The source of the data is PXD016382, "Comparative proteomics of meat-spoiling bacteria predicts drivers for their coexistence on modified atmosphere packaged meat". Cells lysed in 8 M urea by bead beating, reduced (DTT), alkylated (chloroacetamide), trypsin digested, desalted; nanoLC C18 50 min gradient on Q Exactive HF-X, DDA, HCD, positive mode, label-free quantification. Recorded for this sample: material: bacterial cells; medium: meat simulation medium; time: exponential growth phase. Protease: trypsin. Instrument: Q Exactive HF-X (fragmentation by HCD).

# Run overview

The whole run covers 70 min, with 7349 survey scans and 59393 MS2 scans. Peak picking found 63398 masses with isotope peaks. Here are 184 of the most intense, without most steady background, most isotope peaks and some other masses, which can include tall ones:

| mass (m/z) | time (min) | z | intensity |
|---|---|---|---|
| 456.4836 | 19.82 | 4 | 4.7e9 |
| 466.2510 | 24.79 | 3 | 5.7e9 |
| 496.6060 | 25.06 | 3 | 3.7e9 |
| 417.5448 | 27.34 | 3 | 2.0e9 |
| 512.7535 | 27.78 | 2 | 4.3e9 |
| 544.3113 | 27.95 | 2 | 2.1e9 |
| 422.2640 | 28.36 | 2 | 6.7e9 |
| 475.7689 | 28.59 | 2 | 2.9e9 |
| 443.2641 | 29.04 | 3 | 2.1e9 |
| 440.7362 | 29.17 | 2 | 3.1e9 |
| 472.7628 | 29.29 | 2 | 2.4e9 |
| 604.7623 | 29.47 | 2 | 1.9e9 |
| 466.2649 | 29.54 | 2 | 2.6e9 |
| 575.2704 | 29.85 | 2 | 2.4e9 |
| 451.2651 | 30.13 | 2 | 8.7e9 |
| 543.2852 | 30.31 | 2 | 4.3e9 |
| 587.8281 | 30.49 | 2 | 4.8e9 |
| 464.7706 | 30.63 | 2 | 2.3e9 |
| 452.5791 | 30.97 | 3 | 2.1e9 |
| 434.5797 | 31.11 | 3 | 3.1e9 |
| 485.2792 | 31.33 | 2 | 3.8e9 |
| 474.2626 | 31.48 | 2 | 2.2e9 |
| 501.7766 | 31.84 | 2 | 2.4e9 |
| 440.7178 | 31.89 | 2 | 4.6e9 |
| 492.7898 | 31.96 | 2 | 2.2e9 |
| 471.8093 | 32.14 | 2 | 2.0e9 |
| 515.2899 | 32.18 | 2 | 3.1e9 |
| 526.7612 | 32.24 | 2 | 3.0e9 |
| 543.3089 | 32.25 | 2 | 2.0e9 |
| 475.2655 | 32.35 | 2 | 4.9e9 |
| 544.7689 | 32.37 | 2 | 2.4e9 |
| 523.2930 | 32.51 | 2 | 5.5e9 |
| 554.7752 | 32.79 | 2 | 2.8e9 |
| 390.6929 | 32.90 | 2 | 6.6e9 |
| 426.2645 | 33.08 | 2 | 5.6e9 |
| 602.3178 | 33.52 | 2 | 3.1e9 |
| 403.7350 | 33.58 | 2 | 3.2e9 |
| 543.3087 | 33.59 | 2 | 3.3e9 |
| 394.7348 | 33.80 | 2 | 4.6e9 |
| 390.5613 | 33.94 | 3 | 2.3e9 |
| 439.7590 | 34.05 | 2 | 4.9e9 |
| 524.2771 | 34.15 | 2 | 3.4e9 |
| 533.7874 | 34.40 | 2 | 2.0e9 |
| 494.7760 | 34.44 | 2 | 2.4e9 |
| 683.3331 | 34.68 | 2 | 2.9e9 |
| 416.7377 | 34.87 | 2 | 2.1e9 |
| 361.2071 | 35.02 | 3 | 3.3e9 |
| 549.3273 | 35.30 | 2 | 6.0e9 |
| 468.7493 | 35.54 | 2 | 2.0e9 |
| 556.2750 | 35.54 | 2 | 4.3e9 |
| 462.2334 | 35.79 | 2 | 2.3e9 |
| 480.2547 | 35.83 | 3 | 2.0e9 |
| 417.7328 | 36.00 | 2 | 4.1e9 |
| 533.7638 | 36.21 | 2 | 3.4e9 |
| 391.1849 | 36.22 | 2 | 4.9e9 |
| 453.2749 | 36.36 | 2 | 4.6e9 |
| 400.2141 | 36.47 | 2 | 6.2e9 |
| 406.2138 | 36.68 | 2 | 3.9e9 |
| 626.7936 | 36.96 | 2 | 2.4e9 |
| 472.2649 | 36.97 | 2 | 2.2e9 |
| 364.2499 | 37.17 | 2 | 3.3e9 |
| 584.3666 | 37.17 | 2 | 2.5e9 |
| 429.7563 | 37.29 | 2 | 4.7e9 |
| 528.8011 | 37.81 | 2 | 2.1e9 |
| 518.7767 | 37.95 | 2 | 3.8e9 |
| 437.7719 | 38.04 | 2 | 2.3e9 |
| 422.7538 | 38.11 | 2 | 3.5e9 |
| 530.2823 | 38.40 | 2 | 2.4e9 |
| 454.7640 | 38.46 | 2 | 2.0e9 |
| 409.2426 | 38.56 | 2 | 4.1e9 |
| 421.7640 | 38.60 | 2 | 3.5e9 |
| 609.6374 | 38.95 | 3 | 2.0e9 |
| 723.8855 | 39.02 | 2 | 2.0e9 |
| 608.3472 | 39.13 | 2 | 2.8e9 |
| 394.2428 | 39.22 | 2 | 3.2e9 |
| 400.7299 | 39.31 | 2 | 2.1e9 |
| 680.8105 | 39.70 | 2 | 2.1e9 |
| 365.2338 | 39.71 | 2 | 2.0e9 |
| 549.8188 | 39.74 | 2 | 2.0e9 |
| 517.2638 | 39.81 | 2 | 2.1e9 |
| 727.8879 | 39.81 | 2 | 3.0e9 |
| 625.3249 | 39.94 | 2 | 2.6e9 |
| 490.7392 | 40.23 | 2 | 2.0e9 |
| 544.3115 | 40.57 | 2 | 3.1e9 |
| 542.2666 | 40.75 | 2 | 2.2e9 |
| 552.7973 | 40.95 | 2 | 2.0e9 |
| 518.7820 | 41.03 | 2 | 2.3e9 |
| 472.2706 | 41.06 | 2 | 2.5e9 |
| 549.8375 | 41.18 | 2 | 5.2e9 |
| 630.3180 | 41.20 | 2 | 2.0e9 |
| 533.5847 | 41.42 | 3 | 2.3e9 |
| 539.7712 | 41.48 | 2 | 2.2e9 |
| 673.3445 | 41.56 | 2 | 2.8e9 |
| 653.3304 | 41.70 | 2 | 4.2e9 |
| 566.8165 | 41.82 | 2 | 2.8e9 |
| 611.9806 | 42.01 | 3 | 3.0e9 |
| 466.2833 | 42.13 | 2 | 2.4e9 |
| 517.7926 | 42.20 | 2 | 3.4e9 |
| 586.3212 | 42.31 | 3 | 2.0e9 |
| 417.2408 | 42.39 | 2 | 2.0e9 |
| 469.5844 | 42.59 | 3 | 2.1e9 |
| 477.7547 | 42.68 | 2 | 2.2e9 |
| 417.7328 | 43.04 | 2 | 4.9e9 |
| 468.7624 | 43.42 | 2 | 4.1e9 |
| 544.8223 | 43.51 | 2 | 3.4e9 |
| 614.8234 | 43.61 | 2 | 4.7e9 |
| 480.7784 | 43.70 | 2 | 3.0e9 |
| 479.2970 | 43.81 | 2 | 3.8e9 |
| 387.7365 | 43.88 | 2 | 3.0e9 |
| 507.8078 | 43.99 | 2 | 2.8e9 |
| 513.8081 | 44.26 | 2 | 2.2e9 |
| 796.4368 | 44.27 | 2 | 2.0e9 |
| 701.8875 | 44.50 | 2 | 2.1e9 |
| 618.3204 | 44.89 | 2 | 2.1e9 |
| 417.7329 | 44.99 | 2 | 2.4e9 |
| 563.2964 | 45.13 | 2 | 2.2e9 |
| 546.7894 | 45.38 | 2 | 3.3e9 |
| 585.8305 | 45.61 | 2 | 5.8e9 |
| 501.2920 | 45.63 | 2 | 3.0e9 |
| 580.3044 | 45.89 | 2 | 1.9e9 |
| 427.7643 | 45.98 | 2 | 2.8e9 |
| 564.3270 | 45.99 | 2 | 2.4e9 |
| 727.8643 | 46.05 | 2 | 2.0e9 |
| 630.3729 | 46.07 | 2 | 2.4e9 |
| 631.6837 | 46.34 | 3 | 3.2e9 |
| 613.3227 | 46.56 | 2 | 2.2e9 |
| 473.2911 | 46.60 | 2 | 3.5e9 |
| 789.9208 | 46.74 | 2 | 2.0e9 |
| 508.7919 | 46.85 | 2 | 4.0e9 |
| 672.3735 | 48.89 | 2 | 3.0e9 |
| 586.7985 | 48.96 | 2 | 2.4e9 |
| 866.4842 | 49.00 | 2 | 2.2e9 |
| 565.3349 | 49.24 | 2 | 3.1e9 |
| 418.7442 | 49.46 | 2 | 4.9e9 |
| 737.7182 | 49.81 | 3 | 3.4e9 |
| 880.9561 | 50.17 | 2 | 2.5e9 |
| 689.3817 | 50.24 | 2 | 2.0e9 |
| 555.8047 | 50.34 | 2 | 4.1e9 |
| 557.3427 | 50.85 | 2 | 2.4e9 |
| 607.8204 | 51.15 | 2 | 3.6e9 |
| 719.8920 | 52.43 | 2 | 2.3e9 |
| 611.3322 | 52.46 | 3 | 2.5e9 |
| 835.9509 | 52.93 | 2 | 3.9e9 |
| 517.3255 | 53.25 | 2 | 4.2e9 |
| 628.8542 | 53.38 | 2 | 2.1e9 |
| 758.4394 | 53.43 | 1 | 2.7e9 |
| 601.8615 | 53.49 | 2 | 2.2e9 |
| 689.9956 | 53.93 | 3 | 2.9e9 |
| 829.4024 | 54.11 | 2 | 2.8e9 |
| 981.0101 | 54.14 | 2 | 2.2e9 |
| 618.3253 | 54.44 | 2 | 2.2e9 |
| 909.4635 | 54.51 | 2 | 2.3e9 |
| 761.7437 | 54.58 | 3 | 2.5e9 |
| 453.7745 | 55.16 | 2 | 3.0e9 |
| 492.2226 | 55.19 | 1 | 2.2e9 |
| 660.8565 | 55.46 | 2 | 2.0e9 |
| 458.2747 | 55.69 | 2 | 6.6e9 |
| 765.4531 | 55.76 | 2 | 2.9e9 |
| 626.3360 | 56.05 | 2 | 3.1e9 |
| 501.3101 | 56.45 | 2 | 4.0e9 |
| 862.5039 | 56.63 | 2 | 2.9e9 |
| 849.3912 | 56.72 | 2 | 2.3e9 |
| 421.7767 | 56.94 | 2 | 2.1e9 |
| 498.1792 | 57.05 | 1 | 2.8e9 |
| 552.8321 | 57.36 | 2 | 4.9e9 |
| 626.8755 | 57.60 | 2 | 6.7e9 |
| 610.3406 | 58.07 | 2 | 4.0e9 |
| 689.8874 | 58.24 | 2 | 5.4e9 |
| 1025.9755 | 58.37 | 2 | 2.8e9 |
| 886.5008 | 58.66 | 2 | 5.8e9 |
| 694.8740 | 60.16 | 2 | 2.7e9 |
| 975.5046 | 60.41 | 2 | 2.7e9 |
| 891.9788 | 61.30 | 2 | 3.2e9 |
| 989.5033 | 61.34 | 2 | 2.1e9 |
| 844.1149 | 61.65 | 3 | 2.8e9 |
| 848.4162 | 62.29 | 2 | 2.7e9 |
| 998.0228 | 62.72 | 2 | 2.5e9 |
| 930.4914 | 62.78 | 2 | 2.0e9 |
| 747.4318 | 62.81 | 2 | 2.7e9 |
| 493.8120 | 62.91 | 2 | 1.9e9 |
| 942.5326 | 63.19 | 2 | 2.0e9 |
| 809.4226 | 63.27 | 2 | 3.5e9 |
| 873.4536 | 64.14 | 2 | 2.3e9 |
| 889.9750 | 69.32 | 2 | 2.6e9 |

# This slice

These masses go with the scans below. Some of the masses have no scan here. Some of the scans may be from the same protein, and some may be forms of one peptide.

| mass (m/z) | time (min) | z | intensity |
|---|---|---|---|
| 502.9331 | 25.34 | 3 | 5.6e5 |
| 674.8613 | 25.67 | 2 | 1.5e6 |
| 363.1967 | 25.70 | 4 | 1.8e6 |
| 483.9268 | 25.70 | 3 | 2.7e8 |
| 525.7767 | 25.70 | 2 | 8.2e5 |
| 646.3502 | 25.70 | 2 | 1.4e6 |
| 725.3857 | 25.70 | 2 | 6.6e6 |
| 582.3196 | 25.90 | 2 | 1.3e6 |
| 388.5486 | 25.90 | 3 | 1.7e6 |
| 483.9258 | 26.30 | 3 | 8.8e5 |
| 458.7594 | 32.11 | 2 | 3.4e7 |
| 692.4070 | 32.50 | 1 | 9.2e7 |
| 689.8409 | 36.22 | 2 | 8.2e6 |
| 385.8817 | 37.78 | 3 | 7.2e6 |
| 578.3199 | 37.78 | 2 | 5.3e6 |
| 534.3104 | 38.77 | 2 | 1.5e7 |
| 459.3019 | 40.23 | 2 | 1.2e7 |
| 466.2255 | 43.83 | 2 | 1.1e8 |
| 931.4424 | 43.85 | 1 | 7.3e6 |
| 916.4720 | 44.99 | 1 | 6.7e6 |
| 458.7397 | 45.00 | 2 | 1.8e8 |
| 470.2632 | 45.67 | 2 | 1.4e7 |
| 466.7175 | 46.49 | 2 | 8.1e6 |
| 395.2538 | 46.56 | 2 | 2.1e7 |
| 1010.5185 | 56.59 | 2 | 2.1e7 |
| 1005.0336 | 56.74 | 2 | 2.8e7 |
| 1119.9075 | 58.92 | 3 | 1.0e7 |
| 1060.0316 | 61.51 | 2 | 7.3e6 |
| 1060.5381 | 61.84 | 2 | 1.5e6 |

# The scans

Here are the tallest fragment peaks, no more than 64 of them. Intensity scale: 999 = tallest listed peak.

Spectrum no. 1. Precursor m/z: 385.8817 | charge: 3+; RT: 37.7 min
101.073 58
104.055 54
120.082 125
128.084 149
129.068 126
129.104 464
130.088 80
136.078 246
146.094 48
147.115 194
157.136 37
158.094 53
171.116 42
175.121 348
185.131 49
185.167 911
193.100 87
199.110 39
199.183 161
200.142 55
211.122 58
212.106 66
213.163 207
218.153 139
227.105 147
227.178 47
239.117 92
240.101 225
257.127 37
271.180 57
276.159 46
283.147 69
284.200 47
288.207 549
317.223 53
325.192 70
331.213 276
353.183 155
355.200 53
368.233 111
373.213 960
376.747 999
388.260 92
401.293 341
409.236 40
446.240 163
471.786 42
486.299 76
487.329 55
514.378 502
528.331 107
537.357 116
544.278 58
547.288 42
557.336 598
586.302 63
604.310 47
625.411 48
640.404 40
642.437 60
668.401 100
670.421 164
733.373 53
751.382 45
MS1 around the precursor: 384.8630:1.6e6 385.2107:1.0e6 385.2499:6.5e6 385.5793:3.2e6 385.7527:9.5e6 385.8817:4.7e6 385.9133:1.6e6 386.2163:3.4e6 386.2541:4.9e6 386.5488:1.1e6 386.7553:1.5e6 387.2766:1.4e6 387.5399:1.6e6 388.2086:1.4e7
Annotated peaks:
- y1, 175.121
- y3, 331.213
- y4, 446.240
- y5, 547.288
- y6, 604.310
- y7, 751.382
- y1-NH3, 158.094
- y6-H2O, 586.302
- y7-H2O, 733.373
- immonium F, 120.082
- immonium Y, 136.078
Peptide: LKYFGTDGVR, fairly confident, 90%
Likely also present: VIALPEK, charge 2, m/z 385.25; its peaks: y1 147.115, b2 213.163, y2 276.159, b3 284.200, y3 373.213, y4 486.299, y5 557.336, y6 670.421

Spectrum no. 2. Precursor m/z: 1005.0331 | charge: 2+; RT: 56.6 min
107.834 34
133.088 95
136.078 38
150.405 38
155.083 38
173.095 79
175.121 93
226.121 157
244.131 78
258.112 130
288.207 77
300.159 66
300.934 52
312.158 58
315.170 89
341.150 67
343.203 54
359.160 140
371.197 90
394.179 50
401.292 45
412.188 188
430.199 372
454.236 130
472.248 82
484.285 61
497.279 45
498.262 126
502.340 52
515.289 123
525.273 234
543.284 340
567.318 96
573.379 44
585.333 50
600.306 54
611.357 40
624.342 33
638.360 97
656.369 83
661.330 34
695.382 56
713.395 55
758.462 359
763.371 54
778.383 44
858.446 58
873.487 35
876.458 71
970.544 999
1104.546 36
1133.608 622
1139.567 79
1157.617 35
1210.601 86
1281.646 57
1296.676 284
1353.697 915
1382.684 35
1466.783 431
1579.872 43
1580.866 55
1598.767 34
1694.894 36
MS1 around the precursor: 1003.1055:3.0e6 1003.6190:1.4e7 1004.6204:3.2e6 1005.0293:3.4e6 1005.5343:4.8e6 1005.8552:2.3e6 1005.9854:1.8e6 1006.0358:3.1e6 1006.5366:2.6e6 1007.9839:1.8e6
Annotated peaks:
- y1, 175.121
- y2, 288.207
- y3, 401.292
- y4, 502.340
- y5, 573.379
- y7, 758.462
- y8, 873.487
- y9, 970.544
- y10, 1133.608
- y11, 1296.676
- y12, 1353.697
- y13, 1466.783
- y14, 1579.872
- y15, 1694.894
- b2, 173.095
- b3, 244.131
- b4, 315.170
- b5, 430.199
- b6, 543.284
- b7, 656.369
- b8, 713.395
- b9, 876.458
- b2-H2O, 155.083
- b3-H2O, 226.121
- b5-H2O, 412.188
- b6-H2O, 525.273
- b7-H2O, 638.360
- b8-H2O, 695.382
- b9-H2O, 858.446
- a6, 515.289
- AAD internal, 258.112
- ADI internal, 300.159
- TAAD internal, 359.160
- AADI internal, 371.197
- immonium Y, 136.078
- y14 isotope, 1580.866
Peptide: ATAADILGYYPDGQATILR, confident, 99%

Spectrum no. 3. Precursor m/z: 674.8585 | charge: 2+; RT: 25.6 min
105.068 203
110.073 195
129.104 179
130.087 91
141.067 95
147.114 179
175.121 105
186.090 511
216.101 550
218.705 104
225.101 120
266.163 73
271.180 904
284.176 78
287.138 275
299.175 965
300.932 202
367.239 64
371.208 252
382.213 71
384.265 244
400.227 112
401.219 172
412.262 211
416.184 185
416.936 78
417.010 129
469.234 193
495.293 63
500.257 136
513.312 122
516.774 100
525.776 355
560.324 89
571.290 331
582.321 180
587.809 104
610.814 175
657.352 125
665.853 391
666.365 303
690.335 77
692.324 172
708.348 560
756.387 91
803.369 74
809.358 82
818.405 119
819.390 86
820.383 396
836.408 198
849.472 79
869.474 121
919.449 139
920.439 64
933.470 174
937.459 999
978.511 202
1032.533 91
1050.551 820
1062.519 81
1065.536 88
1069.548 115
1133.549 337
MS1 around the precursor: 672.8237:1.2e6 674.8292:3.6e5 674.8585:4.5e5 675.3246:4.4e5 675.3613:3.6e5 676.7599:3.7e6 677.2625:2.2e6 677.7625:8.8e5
Annotated peaks:
- y1, 147.114
- y2, 284.176
- y3, 371.208
- y4, 500.257
- y5, 571.290
- y6, 708.348
- y7, 836.408
- y8, 937.459
- y8²⁺, 469.234
- y9, 1050.551
- y9²⁺, 525.776
- y10²⁺, 582.321
- b3, 186.090
- b4, 299.175
- b5, 412.262
- b6, 513.312
- b9, 849.472
- b10, 978.511
- b11, 1065.536
- y1-H2O, 129.104
- y1-NH3, 130.087
- y2-H2O, 266.163
- y6-H2O, 690.335
- y7-H2O, 818.405
- y7-NH3, 819.390
- y8-H2O, 919.449
- y8-NH3, 920.439
- y9-H2O, 1032.533
- y9-H2O²⁺, 516.774
- b6-H2O, 495.293
- a4, 271.180
- a5, 384.265
- p-H2O²⁺, 665.853
- SH internal, 225.101
- immonium H, 110.073
Peptide: GGAILTQHAESHK, confident, 99%

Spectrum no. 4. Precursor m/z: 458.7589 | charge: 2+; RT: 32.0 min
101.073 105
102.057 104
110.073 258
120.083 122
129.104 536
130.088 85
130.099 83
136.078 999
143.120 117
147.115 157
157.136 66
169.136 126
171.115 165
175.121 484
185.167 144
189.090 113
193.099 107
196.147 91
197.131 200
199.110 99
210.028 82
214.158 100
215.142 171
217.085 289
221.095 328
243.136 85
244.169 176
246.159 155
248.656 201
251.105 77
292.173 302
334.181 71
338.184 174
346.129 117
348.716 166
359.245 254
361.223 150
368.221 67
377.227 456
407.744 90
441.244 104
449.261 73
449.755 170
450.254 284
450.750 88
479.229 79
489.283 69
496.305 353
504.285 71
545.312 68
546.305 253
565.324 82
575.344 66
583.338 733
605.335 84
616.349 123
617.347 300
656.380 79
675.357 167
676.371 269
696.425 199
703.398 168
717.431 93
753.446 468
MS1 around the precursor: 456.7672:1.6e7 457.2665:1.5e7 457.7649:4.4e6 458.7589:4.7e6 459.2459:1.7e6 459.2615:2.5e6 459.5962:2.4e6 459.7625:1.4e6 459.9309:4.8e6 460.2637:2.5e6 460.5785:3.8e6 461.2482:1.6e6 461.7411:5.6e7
Annotated peaks:
- y1, 175.121
- y2, 246.159
- y3, 359.245
- y4, 496.305
- y4²⁺, 248.656
- y5, 583.338
- y5²⁺, 292.173
- y6, 696.425
- y6²⁺, 348.716
- y7, 753.446
- y7²⁺, 377.227
- b2, 221.095
- b3, 334.181
- y5-H2O, 565.324
- y7-H2O²⁺, 368.221
- a2, 193.099
- p-H2O²⁺, 449.755
- GL-CO internal, 143.120
- GL internal, 171.115
- LSH internal, 338.184
- immonium H, 110.073
- immonium Y, 136.078
Peptide: YGLSHLAR, confident, 99%

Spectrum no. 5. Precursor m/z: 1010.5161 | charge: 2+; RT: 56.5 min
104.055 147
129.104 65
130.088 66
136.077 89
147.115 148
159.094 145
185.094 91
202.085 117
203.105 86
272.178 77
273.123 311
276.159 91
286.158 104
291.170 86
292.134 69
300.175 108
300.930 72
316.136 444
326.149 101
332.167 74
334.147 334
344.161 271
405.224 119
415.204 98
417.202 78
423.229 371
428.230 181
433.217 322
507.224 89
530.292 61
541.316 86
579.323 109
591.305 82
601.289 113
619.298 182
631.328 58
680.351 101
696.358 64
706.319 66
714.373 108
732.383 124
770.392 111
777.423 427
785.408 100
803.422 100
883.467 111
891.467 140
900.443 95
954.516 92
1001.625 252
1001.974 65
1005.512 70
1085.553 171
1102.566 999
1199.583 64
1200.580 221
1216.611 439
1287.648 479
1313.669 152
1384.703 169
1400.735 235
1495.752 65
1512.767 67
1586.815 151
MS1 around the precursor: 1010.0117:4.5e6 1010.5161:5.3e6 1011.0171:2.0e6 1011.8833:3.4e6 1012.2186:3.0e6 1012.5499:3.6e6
Annotated peaks:
- y1, 147.115
- y2, 276.159
- y3, 423.229
- y5, 579.323
- y7, 777.423
- y8, 891.467
- y9, 1005.512
- y10, 1102.566
- y11, 1216.611
- y12, 1287.648
- y13, 1400.735
- y14, 1586.815
- b2, 203.105
- b3, 334.147
- b4, 433.217
- b5, 619.298
- b6, 732.383
- b7, 803.422
- y1-H2O, 129.104
- y1-NH3, 130.088
- y11-NH3, 1199.583
- b2-H2O, 185.094
- b3-H2O, 316.136
- b4-H2O, 415.204
- b5-H2O, 601.289
- b6-H2O, 714.373
- b7-H2O, 785.408
- b8-NH3, 900.443
- a4, 405.224
- a5, 591.305
- WL-CO internal, 272.178
- VW internal, 286.158
- WL internal, 300.175
- NPN internal, 326.149
- TMV internal, 332.167
- MVW internal, 417.202
- immonium M, 104.055
- immonium W, 159.094
- y11-NH3 isotope, 1200.580
Peptide: TTMVWLANPNNPTGVFEK picked at isotope +1, confident, 99%

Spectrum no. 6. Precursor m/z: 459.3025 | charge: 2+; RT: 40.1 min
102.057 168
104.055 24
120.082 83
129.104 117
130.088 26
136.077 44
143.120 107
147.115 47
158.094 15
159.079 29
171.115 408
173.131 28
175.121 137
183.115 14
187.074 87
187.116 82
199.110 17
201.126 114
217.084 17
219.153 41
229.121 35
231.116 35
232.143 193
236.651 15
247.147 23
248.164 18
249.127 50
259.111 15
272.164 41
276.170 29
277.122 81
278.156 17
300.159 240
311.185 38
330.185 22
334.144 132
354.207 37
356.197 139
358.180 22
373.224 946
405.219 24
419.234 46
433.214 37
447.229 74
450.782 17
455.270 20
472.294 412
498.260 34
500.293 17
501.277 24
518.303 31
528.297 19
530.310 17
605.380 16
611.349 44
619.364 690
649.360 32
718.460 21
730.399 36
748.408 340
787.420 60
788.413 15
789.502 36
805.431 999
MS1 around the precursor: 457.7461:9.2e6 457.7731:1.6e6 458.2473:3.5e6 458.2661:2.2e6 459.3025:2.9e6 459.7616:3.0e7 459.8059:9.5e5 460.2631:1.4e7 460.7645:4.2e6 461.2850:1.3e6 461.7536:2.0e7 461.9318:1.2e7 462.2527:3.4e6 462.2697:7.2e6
Annotated peaks:
- y1, 147.115
- y2, 278.156
- y5, 605.380
- y6, 718.460
- y7, 789.502
- y1-H2O, 129.104
- y1-NH3, 130.088
- b2-NH3, 183.115
- p-NH3²⁺, 450.782
- immonium M, 104.055
Peptide: KAILTIMK, fairly confident, 90%
Likely also present: LGEFVPTR, charge 2, m/z 459.76; its peaks: b2 171.115, y1 175.121, y2 276.170, b3 300.159, y3 373.224, b4 447.229, y4 472.294, y5 619.364, y6 748.408, y7 805.431

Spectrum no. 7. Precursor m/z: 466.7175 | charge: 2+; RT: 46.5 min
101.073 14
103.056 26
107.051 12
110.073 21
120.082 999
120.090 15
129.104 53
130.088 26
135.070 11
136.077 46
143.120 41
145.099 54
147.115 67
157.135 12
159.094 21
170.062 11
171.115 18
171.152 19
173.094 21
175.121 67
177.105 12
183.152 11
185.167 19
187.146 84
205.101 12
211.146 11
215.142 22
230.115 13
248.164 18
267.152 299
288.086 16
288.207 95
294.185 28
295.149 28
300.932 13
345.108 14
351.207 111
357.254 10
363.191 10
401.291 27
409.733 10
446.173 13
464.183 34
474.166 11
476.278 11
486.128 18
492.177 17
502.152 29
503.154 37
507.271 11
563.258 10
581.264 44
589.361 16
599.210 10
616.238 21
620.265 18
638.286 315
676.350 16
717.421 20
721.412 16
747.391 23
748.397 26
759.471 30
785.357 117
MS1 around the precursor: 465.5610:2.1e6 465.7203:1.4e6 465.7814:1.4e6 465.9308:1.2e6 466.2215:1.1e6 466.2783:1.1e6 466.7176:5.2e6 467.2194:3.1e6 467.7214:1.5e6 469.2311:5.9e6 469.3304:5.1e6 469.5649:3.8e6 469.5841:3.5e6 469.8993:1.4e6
Annotated peaks:
- y1, 147.115
- y2, 294.185
- y3, 351.207
- y5, 581.264
- y6, 638.286
- y7, 785.357
- b2, 295.149
- y1-H2O, 129.104
- y1-NH3, 130.088
- y5-H2O, 563.258
- a2, 267.152
- FG-CO internal, 177.105
- FG internal, 205.101
- GN[Deamidated]D internal, 288.086
- GN[Deamidated]DG internal, 345.108
- immonium F, 120.082
Peptide: FFGN[Deamidated]DGFK, confident, 98%

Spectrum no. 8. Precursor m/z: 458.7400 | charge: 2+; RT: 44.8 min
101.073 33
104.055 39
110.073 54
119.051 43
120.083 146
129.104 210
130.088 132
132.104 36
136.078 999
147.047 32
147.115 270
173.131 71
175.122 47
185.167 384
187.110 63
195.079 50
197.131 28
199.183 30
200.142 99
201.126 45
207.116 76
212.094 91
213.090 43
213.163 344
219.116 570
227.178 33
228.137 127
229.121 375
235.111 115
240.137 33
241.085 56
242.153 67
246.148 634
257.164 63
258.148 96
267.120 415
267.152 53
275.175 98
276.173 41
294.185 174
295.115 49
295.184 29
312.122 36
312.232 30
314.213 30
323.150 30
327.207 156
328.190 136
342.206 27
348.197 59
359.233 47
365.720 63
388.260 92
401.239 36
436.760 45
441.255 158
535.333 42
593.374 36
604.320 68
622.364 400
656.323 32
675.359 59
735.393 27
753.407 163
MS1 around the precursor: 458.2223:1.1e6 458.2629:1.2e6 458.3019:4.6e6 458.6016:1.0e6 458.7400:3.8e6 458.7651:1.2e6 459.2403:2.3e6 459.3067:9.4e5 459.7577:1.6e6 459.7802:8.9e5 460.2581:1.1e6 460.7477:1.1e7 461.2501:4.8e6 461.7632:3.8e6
Annotated peaks:
- y1, 147.115
- y2, 275.175
- y3, 388.260
- y4, 535.333
- y5, 622.364
- y6, 753.407
- b2, 295.115
- y1-H2O, 129.104
- y1-NH3, 130.088
- y2-H2O, 257.164
- y2-NH3, 258.148
- y6-H2O, 735.393
- a2, 267.120
- SFL internal, 348.197
- immonium Q, 101.073
- immonium M, 104.055
- immonium F, 120.083
- immonium Y, 136.078
Peptide: YMSFLQK, confident, 99%

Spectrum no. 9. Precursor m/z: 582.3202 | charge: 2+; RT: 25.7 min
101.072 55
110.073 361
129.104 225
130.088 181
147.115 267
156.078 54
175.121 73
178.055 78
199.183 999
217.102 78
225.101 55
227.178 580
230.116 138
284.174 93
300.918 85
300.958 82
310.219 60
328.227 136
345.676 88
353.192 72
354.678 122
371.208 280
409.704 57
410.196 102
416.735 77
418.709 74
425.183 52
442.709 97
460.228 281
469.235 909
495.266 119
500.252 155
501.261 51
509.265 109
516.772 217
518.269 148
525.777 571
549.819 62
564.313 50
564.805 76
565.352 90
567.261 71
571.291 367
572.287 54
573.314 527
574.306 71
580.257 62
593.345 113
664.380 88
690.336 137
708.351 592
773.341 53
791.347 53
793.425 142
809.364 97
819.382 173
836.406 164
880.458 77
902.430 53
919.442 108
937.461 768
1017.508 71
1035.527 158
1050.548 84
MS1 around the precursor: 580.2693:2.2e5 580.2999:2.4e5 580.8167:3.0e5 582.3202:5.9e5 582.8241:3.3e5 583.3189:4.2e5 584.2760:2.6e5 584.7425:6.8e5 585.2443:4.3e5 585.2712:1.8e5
Compared with scan 3, this peptide measures about 185.08 Da lighter. Recurring here: scan 3's y4, y5, y6, y7, y8, y8²⁺, y9 and y9²⁺. Shifted by that mass: that scan's b5 to 227.178 (b2 here), b6 to 328.227 (b3 here), b9 to 664.380 (b6 here), b10 to 793.425 (b7 here), b11 to 880.458 (b8 here).
Annotated peaks:
- y1, 147.115
- y2, 284.174
- y3, 371.208
- y4, 500.252
- y5, 571.291
- y6, 708.351
- y6²⁺, 354.678
- y7, 836.406
- y7²⁺, 418.709
- y8, 937.461
- y8²⁺, 469.235
- y9, 1050.548
- y9²⁺, 525.777
- b2, 227.178
- b3, 328.227
- b5, 593.345
- b6, 664.380
- b7, 793.425
- b8, 880.458
- b9²⁺, 509.265
- y1-H2O, 129.104
- y1-NH3, 130.088
- y6-H2O, 690.336
- y6-H2O²⁺, 345.676
- y7-NH3, 819.382
- y7-H2O²⁺, 409.704
- y7-NH3²⁺, 410.196
- y8-H2O, 919.442
- y8-H2O²⁺, 460.228
- y9-H2O²⁺, 516.772
- b3-H2O, 310.219
- a2, 199.183
- a5, 565.352
- p-H2O²⁺, 573.314
- SH internal, 225.101
- TQ internal, 230.116
- HAES internal, 425.183
- immonium Q, 101.072
- immonium H, 110.073
Peptide: ILTQHAESHK, confident, 99%

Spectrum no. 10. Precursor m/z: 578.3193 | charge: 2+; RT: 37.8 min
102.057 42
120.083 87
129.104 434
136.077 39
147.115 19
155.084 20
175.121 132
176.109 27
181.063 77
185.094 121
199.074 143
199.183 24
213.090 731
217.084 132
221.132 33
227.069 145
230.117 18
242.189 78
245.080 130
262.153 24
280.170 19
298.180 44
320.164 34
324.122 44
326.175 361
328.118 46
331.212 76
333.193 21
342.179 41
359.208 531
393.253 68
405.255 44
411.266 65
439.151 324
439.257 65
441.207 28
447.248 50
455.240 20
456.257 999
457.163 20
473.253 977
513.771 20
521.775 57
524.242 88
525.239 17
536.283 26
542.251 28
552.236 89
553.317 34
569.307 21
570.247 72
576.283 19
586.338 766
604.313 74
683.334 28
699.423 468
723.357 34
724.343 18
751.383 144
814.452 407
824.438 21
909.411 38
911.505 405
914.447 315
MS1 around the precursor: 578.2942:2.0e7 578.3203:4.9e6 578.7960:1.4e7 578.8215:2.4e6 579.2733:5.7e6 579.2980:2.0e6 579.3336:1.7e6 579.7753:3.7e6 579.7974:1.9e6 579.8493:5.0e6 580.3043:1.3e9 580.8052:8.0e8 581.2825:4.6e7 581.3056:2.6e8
The same neutral mass as scan 1, in a different charge state and at about the same time. The peaks in common include scan 1's y1, y3, y6 and y7.
Annotated peaks:
- y1, 175.121
- y3, 331.212
- y6, 604.313
- y7, 751.383
- y8, 914.447
- y9²⁺, 521.775
- b2, 242.189
- b3, 405.255
- p-H2O²⁺, 569.307
- immonium F, 120.083
- immonium Y, 136.077
Peptide: LKYFGTDGVR, fairly confident, 90%
Likely also present: EDPDLINPSR, charge 2, m/z 578.29; its peaks: b2 245.080, y2 262.153, y3 359.208, b4 457.163, y4 473.253, b5 570.247, y5 586.338, b6 683.334, y6 699.423, y7 814.452, y8 911.505

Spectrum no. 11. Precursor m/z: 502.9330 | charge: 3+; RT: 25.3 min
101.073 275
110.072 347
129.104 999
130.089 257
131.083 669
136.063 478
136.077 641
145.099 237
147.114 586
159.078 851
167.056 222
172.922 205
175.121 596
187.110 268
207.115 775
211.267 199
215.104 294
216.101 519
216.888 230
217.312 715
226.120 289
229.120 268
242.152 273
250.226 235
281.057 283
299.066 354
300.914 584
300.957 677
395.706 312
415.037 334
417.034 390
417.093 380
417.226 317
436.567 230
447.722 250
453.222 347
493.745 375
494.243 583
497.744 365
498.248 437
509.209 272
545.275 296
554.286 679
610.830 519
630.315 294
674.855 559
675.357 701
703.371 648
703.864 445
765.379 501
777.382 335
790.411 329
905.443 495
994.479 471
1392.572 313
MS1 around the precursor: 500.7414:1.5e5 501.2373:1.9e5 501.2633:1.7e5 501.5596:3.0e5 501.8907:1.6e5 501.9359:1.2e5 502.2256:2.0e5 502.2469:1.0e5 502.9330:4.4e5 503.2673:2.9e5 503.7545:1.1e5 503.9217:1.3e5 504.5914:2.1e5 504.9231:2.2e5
Annotated peaks:
- y1, 147.114
- y6, 765.379
- y8, 994.479
- y8²⁺, 497.744
- y9²⁺, 554.286
- y10²⁺, 610.830
- y12²⁺, 674.855
- y13²⁺, 703.371
- b2, 159.078
- b3, 216.101
- y1-H2O, 129.104
- y1-NH3, 130.089
- y9-H2O²⁺, 545.275
- a2, 131.083
- GAI internal, 242.152
- immonium Q, 101.073
- immonium H, 110.072
- y8²⁺ isotope, 498.248
- y12²⁺ isotope, 675.357
Peptide: TGGAILTQHAESH[Carbamidomethyl]K, doubtful, 35% / TGGAILTQH[Carbamidomethyl]AESHK, doubtful, 35% / TGGAILTQHAE[Carbamidomethyl]SHK, doubtful, 5% / something unlisted, doubtful, 25%
The peaks do not settle the modification site.

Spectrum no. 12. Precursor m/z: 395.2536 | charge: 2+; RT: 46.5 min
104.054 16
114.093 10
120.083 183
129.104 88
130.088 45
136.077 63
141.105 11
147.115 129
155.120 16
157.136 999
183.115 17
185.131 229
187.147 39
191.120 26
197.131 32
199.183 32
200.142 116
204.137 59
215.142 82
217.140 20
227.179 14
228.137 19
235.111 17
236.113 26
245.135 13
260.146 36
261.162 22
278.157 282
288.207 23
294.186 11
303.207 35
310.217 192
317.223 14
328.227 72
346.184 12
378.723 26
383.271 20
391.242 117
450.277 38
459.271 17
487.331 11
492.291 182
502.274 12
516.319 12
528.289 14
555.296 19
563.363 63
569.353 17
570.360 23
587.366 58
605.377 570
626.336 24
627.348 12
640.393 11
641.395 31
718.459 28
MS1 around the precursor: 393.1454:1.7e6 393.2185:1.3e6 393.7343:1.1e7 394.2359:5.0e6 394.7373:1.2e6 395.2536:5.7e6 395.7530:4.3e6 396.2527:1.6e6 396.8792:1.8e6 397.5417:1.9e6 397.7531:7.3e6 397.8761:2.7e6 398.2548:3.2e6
Compared with scan 6, the neutral mass is about 128.10 Da lighter. Shared peaks include that scan's y1, y2, y5 and y6.
Annotated peaks:
- y1, 147.115
- y2, 278.157
- y3, 391.242
- y4, 492.291
- y5, 605.377
- y6, 718.459
- b2, 185.131
- y1-H2O, 129.104
- y1-NH3, 130.088
- y2-H2O, 260.146
- y5-H2O, 587.366
- y5-H2O²⁺, 294.186
- a2, 157.136
- LT-CO internal, 187.147
- LT-H2O internal, 197.131
- IL-CO internal, 199.183
- LT internal, 215.142
- IM-CO internal, 217.140
- IL internal, 227.179
- IM internal, 245.135
- ILT-H2O internal, 310.217
- ILT internal, 328.227
- TIM internal, 346.184
- LTIM internal, 459.271
- immonium M, 104.054
Peptide: AILTIMK, confident, 99%

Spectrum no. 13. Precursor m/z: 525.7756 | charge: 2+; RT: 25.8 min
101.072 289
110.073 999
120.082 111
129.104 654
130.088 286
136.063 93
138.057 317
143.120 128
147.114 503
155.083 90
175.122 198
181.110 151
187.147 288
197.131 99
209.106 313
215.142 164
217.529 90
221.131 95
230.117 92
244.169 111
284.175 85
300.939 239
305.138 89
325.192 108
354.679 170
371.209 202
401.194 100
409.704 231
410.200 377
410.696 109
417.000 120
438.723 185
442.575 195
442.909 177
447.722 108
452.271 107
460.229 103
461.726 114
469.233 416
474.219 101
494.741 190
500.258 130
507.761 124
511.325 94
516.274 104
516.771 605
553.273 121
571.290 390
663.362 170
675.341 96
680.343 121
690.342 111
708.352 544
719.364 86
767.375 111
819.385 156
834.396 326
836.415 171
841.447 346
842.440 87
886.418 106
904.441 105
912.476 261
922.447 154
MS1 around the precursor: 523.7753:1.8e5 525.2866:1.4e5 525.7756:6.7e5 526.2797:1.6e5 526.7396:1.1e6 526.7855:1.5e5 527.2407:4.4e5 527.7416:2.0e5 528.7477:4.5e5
Against scan 9, this peptide measures about 113.09 Da lighter. Shared peaks include scan 9's y2, y3, y4, y5, y6, y6²⁺, y7 and y8²⁺. Shifted by that mass: scan 9's b3 to 215.142 (b2 here), b7 to 680.343 (b6 here), b8 to 767.375 (b7 here).
Annotated peaks:
- y1, 147.114
- y2, 284.175
- y3, 371.209
- y4, 500.258
- y5, 571.290
- y6, 708.352
- y6²⁺, 354.679
- y7, 836.415
- y8²⁺, 469.233
- b2, 215.142
- b6, 680.343
- b7, 767.375
- b8, 904.441
- y1-H2O, 129.104
- y1-NH3, 130.088
- y5-H2O, 553.273
- y6-H2O, 690.342
- y7-NH3, 819.385
- y7-H2O²⁺, 409.704
- y7-NH3²⁺, 410.200
- y8-H2O²⁺, 460.229
- b2-H2O, 197.131
- b3-H2O, 325.192
- b8-H2O, 886.418
- a2, 187.147
- p-H2O²⁺, 516.771
- HA-CO internal, 181.110
- HA internal, 209.106
- TQ internal, 230.117
- immonium Q, 101.072
- immonium H, 110.073
Peptide: LTQHAESHK, confident, 99%

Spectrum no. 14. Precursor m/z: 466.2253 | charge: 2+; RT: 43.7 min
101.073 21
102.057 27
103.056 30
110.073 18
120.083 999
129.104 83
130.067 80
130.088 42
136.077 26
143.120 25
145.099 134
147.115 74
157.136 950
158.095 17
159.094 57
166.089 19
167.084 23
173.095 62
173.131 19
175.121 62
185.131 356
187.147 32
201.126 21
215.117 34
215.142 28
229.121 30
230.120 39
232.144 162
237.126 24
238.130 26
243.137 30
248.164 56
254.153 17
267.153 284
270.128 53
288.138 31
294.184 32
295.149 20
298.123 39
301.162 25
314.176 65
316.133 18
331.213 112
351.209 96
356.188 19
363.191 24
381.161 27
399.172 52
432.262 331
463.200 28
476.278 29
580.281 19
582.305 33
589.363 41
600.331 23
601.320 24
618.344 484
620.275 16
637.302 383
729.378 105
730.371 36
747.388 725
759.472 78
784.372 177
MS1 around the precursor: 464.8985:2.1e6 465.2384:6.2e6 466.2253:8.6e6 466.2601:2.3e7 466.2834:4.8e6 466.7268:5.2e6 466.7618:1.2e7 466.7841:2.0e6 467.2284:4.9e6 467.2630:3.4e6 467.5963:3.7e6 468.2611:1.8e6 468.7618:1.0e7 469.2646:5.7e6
Relative to scan 7, the neutral mass is about 0.98 Da lighter. Shared peaks include scan 7's b2, y1, y2 and y3. Moved by the same mass: that scan's y5 to 580.281, y6 to 637.302, y7 to 784.372.
Annotated peaks:
- y1, 147.115
- y2, 294.184
- y3, 351.209
- y5, 580.281
- y6, 637.302
- y7, 784.372
- b2, 295.149
- y1-H2O, 129.104
- y1-NH3, 130.088
- y6-NH3, 620.275
- a2, 267.153
- immonium F, 120.083
Peptide: FFGNDGFK, confident, 99%
Likely also present: TAGILLDTK, charge 2, m/z 466.28; its peaks: b2 173.095, y2 248.164, y3 363.191, y4 476.278, y5 589.363, y7 759.472

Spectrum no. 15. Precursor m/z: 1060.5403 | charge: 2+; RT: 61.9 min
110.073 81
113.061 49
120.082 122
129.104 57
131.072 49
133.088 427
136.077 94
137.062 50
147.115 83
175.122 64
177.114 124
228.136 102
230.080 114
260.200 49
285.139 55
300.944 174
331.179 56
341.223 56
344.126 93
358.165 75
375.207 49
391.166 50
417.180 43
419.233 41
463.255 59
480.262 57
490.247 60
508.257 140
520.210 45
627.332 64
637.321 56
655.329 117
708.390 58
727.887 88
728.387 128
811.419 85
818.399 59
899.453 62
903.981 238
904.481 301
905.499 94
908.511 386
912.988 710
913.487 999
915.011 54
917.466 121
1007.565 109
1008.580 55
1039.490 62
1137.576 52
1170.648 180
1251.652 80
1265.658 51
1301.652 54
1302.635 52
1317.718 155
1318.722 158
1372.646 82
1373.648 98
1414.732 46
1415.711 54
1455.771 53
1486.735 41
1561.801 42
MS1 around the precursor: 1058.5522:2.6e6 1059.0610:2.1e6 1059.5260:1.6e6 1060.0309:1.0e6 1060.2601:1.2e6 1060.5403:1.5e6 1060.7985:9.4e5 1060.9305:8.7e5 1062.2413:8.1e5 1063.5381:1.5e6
Annotated peaks: -
Peptide: no peptide assigned

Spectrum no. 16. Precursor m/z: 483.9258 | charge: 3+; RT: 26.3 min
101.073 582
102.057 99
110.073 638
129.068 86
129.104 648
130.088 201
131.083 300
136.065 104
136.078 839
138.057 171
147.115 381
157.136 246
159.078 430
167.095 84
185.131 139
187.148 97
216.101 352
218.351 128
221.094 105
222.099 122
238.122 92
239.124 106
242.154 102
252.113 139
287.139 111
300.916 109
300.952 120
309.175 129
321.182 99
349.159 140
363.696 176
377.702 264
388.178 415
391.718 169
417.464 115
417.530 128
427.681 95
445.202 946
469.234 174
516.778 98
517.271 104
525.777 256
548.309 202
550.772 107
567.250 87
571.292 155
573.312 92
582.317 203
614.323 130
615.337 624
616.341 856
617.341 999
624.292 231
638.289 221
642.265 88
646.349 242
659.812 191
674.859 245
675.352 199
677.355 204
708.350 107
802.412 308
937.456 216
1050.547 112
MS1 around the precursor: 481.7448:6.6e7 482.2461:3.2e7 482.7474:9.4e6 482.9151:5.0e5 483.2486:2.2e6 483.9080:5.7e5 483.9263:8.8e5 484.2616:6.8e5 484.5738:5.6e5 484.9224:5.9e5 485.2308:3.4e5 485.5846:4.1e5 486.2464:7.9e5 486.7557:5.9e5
Relative to scan 3, the neutral mass is about 101.05 Da heavier. Recurring here: that scan's y1, y5, y6, y8, y8²⁺, y9, y9²⁺ and y10²⁺. Moved by the same mass: that scan's b3 to 287.139 (b4 here).
Annotated peaks:
- y1, 147.115
- y5, 571.292
- y6, 708.350
- y8, 937.456
- y8²⁺, 469.234
- y9, 1050.547
- y9²⁺, 525.777
- y10²⁺, 582.317
- y12²⁺, 646.349
- y13²⁺, 674.859
- b2, 159.078
- b3, 216.101
- b4, 287.139
- y1-H2O, 129.104
- y1-NH3, 130.088
- y10-H2O²⁺, 573.312
- a2, 131.083
- GAI internal, 242.154
- immonium Q, 101.073
- immonium E, 102.057
- immonium H, 110.073
Peptide: TGGAILTQHAESHK, confident, 99%

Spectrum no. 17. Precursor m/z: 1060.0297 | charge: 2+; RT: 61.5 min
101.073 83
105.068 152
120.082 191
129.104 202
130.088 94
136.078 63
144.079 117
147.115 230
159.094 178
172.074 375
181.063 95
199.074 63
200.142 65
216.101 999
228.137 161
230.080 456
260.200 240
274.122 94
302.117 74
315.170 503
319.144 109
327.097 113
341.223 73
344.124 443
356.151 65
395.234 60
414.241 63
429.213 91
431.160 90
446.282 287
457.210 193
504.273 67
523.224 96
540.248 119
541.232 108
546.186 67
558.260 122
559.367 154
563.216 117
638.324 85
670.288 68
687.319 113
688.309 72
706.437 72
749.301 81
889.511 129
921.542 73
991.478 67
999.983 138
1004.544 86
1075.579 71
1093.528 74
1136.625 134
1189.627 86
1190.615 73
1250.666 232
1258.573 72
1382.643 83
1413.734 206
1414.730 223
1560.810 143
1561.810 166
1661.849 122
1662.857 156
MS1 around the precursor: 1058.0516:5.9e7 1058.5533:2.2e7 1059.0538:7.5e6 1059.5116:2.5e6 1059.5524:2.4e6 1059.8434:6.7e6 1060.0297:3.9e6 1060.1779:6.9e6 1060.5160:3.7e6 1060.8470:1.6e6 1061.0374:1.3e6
Annotated peaks:
- y1, 147.115
- y2, 260.200
- y3, 446.282
- y4, 559.367
- y5, 706.437
- y9, 1136.625
- y10, 1250.666
- y11, 1413.734
- y12, 1560.810
- y13, 1661.849
- b2, 230.080
- b3, 344.124
- b4, 457.210
- b5, 558.260
- y1-H2O, 129.104
- y1-NH3, 130.088
- b3-NH3, 327.097
- b5-H2O, 540.248
- b5-NH3, 541.232
- b6-H2O, 687.319
- a4, 429.213
- NL-CO internal, 200.142
- SQ internal, 216.101
- NL internal, 228.137
- immonium Q, 101.073
- immonium F, 120.082
- immonium Y, 136.078
- immonium W, 159.094
- y11 isotope, 1414.730
- y12 isotope, 1561.810
- y13 isotope, 1662.857
Peptide: DNNLTFYNSQTNFLWIK picked at isotope +1, fairly confident, 90%

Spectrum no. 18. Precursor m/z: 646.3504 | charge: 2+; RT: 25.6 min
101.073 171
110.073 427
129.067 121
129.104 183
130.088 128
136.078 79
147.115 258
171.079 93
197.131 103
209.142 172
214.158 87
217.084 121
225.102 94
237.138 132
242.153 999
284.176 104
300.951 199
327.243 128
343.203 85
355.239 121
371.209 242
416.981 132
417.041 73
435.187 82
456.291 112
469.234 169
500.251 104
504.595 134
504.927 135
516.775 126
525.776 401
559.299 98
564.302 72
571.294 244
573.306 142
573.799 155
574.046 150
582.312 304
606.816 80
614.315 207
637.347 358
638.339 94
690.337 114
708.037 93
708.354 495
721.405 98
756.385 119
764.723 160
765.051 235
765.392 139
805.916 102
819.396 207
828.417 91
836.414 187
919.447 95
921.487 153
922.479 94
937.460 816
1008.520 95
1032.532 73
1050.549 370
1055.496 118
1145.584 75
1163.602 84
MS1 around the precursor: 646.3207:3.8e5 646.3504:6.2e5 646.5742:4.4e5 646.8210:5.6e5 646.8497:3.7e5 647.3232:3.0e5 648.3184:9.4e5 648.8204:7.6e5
Relative to scan 3, this peptide measures about 57.02 Da lighter. The two peak together, so the shorter may have broken off the longer in the ion source. The peaks in common include that scan's y5, y6, y7, y8, y8²⁺, y9, y9²⁺ and y10²⁺. Shifted by that mass: that scan's b4 to 242.153 (b3 here), b5 to 355.239 (b4 here), b6 to 456.291 (b5 here), b10 to 921.487 (b9 here), b11 to 1008.520 (b10 here).
Annotated peaks:
- y1, 147.115
- y2, 284.176
- y3, 371.209
- y4, 500.251
- y5, 571.294
- y6, 708.354
- y7, 836.414
- y8, 937.460
- y8²⁺, 469.234
- y9, 1050.549
- y9²⁺, 525.776
- y10²⁺, 582.312
- b2, 129.067
- b3, 242.153
- b4, 355.239
- b5, 456.291
- b7, 721.405
- b9, 921.487
- b10, 1008.520
- b11, 1145.584
- y1-H2O, 129.104
- y1-NH3, 130.088
- y6-H2O, 690.337
- y7-NH3, 819.396
- y8-H2O, 919.447
- y9-H2O, 1032.532
- y9-H2O²⁺, 516.775
- y10-H2O²⁺, 573.306
- y10-NH3²⁺, 573.799
- a2, 101.073
- a3, 214.158
- a4, 327.243
- p-H2O²⁺, 637.347
- ES internal, 217.084
- SH internal, 225.102
- LTQ internal, 343.203
- immonium H, 110.073
Peptide: GAILTQHAESHK, confident, 99%

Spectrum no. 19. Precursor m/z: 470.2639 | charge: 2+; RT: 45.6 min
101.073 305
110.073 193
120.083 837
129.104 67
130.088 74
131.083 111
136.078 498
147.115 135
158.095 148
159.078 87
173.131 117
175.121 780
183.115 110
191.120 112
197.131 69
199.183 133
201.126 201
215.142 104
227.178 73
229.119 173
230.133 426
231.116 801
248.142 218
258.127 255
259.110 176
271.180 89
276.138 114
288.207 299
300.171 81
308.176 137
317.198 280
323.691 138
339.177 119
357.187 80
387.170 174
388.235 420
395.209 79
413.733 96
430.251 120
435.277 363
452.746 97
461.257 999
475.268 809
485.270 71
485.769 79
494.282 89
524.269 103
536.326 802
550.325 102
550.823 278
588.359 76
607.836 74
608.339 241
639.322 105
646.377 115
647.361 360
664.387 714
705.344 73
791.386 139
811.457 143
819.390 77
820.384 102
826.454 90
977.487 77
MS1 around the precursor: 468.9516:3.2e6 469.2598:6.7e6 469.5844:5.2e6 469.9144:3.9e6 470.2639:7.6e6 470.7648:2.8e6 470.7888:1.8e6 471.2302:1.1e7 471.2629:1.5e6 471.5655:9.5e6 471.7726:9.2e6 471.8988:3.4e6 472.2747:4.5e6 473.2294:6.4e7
Annotated peaks:
- y1, 175.121
- y2, 288.207
- y3, 435.277
- y4, 536.326
- y5, 664.387
- y6, 811.457
- b2, 276.138
- y1-NH3, 158.095
- y2-NH3, 271.180
- y5-H2O, 646.377
- y5-NH3, 647.361
- y5-H2O²⁺, 323.691
- b2-H2O, 258.127
- b2-NH3, 259.110
- b3-NH3, 387.170
- a1, 101.073
- a2, 248.142
- p-H2O²⁺, 461.257
- immonium F, 120.083
Peptide: QFQTFLR, confident, 99%

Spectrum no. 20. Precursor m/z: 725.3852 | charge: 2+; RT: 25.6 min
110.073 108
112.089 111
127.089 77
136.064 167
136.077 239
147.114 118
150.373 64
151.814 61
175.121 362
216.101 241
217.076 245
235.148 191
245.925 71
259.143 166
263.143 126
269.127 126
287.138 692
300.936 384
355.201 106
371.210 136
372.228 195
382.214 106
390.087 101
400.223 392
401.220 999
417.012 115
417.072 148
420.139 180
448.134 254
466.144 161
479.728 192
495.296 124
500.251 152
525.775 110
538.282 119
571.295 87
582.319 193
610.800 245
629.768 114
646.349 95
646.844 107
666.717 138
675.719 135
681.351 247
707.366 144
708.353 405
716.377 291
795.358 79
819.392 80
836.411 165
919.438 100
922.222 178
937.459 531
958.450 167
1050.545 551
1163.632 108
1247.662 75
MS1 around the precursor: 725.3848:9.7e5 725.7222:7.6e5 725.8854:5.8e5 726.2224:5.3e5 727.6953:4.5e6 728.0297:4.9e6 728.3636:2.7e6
The same neutral mass as scan 16, in a different charge state. The peaks in common include that scan's y1, y5, y6, y8, y9, y9²⁺, y10²⁺ and y12²⁺.
Annotated peaks:
- y1, 147.114
- y3, 371.210
- y4, 500.251
- y5, 571.295
- y6, 708.353
- y7, 836.411
- y8, 937.459
- y9, 1050.545
- y9²⁺, 525.775
- y10, 1163.632
- y10²⁺, 582.319
- y12²⁺, 646.349
- b3, 216.101
- b4, 287.138
- b5, 400.223
- y7-NH3, 819.392
- b4-H2O, 269.127
- b5-H2O, 382.214
- b6-H2O, 495.296
- a4, 259.143
- a5, 372.228
- p-H2O²⁺, 716.377
- immonium H, 110.073
Peptide: TGGAILTQHAESHK, confident, 99%

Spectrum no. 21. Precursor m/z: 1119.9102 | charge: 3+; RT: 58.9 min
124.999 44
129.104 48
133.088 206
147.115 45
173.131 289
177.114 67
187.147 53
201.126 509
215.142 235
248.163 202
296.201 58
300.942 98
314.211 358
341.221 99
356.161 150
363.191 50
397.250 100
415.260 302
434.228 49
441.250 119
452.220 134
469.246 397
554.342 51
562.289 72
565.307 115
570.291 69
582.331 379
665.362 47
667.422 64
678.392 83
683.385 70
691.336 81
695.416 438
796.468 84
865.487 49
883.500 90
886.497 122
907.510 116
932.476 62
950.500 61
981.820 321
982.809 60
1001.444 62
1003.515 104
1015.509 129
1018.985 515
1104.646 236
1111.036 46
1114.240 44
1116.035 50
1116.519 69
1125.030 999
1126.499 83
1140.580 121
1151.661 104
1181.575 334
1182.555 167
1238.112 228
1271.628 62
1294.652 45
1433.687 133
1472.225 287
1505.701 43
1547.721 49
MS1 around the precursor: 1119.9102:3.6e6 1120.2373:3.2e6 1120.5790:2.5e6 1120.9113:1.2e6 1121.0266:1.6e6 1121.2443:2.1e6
Annotated peaks:
- y1, 147.115
- y2, 248.163
- y3, 363.191
- y4, 434.228
- y5, 562.289
- y6, 691.336
- y8, 932.476
- y9, 1003.515
- y10, 1140.580
- y11, 1271.628
- y18²⁺, 1018.985
- y20²⁺, 1125.030
- y21²⁺, 1181.575
- y22²⁺, 1238.112
- y23²⁺, 1294.652
- y27²⁺, 1472.225
- y28³⁺, 1015.509
- b2, 201.126
- b3, 314.211
- b4, 415.260
- b9, 883.500
- y1-H2O, 129.104
- y20-NH3²⁺, 1116.519
- b3-H2O, 296.201
- b4-H2O, 397.250
- b9-H2O, 865.487
- a2, 173.131
- p-NH3³⁺, 1114.240
- LT-CO internal, 187.147
- LT internal, 215.142
- NII internal, 341.221
- PGSN internal, 356.161
- PGSNI internal, 469.246
- PGSNII internal, 582.331
Peptide: TVLTPGSNIIIPDPTFGEYAMHAQIEQADTK, confident, 99%

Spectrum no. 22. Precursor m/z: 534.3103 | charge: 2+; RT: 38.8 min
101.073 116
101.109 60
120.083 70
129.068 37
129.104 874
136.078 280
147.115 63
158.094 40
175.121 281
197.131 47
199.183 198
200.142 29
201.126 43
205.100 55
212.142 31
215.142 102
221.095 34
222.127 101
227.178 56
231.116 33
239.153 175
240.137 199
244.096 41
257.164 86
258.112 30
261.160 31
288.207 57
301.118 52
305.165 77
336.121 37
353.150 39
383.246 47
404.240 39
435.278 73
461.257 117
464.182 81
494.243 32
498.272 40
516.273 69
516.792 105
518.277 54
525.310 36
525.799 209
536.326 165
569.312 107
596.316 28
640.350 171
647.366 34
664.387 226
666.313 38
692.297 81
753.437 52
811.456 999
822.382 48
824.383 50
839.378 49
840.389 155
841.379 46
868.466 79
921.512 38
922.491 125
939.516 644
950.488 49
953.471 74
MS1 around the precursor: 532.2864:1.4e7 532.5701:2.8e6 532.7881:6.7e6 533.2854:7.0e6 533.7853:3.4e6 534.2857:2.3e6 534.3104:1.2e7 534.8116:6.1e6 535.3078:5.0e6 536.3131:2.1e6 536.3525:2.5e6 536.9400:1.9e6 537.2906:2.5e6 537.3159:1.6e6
Relative to scan 19, this peptide measures about 128.09 Da heavier. Recurring here: that scan's y1, y2, y3, y4, y5 and y6.
Annotated peaks:
- y1, 175.121
- y2, 288.207
- y3, 435.278
- y4, 536.326
- y5, 664.387
- y6, 811.456
- y7, 939.516
- b2, 257.164
- y1-NH3, 158.094
- y7-H2O, 921.512
- y7-NH3, 922.491
- y7-H2O²⁺, 461.257
- b2-H2O, 239.153
- b2-NH3, 240.137
- a1, 101.109
- p-H2O²⁺, 525.310
- p-NH3²⁺, 525.799
- immonium Q, 101.073
- immonium F, 120.083
Peptide: KQFQTFLR, confident, 99%

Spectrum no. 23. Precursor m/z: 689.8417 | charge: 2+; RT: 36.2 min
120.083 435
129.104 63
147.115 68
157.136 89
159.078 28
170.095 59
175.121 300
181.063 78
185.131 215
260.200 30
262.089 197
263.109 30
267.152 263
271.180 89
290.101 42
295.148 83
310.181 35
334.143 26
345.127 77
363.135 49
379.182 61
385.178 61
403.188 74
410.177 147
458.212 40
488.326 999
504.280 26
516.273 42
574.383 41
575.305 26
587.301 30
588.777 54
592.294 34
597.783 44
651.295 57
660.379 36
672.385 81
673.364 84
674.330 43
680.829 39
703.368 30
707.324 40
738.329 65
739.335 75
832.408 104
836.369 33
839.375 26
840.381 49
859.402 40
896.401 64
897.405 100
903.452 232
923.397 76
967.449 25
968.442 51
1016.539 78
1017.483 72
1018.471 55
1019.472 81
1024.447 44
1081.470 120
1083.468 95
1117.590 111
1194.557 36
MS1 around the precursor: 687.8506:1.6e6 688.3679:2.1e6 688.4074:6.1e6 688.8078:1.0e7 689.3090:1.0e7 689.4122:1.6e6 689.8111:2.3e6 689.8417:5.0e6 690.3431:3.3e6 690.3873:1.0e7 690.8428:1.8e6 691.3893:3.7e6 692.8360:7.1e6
Annotated peaks:
- y1, 175.121
- y3, 379.182
- y5, 592.294
- y6, 707.324
- y7, 836.369
- y8, 923.397
- y9, 1024.447
- y10, 1081.470
- y11, 1194.557
- y11²⁺, 597.783
- b2, 185.131
- y7-NH3²⁺, 410.177
- y8-CH4SO, 859.402
- y11-H2O²⁺, 588.777
- a2, 157.136
Peptide: IALGTSEDNVGM[Oxidation]R, confident, 99%
Likely also present: FFDAGTSGGM[Oxidation]SGAR, charge 2, m/z 688.81; its peaks: b2 295.148, y7 651.295, y8 738.329, y9 839.375, y10 896.401

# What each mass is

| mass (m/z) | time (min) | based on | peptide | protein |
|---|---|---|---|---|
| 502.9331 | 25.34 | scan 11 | TGGAILTQHAESH[Carbamidomethyl]K (only a guess) | glmM, if the peptide is right |
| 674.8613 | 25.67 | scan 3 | GGAILTQHAESHK | glmM |
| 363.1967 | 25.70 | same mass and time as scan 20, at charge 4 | TGGAILTQHAESHK | glmM |
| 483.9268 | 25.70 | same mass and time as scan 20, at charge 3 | TGGAILTQHAESHK | glmM |
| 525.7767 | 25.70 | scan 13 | LTQHAESHK | glmM |
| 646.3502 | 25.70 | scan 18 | GAILTQHAESHK | glmM |
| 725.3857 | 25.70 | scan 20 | TGGAILTQHAESHK | glmM |
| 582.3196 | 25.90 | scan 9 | ILTQHAESHK | glmM |
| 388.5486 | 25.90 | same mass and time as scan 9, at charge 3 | ILTQHAESHK | glmM |
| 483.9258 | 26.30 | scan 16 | TGGAILTQHAESHK | glmM |
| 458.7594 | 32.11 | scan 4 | YGLSHLAR | hisC |
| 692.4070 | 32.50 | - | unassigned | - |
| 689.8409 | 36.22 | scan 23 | IALGTSEDNVGM[Oxidation]R | hisC |
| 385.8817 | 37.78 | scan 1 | LKYFGTDGVR | glmM |
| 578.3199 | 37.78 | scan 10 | LKYFGTDGVR | glmM |
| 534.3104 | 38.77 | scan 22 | KQFQTFLR | hisC |
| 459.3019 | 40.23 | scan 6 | KAILTIMK | hisC |
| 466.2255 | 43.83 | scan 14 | FFGNDGFK | glmM |
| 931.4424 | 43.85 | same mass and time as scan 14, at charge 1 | FFGNDGFK | glmM |
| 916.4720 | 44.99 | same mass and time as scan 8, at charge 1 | YMSFLQK | glmM |
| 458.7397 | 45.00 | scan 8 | YMSFLQK | glmM |
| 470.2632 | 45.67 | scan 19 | QFQTFLR | hisC |
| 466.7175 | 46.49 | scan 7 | FFGN[Deamidated]DGFK | glmM |
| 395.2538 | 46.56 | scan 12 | AILTIMK | hisC |
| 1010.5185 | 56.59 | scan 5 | TTMVWLANPNNPTGVFEK picked at isotope +1 | hisC |
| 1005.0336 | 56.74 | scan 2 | ATAADILGYYPDGQATILR | hisC |
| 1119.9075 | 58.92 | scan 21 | TVLTPGSNIIIPDPTFGEYAMHAQIEQADTK | hisC |
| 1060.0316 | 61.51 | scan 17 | DNNLTFYNSQTNFLWIK picked at isotope +1 | hisC |
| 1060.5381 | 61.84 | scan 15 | unassigned | - |

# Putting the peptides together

- Scans 1, 3, 7, 8, 9, 10, 13, 14, 16, 18 and 20: 8 peptides of Phosphoglucosamine mutase (glmM, A0A9Q3T0D0). These scans cover residues 6-15, 33-46, 118-125 and 166-172 of its 454 residues. Scan 11 may belong here too.
- Scans 2, 4, 5, 6, 12, 17, 19, 21, 22 and 23: 10 peptides of Histidinol-phosphate aminotransferase (hisC, A0A9Q3XU29). These scans cover residues 24-31, 51-69, 99-129, 153-170, 283-307 and 336-356 of its 356 residues.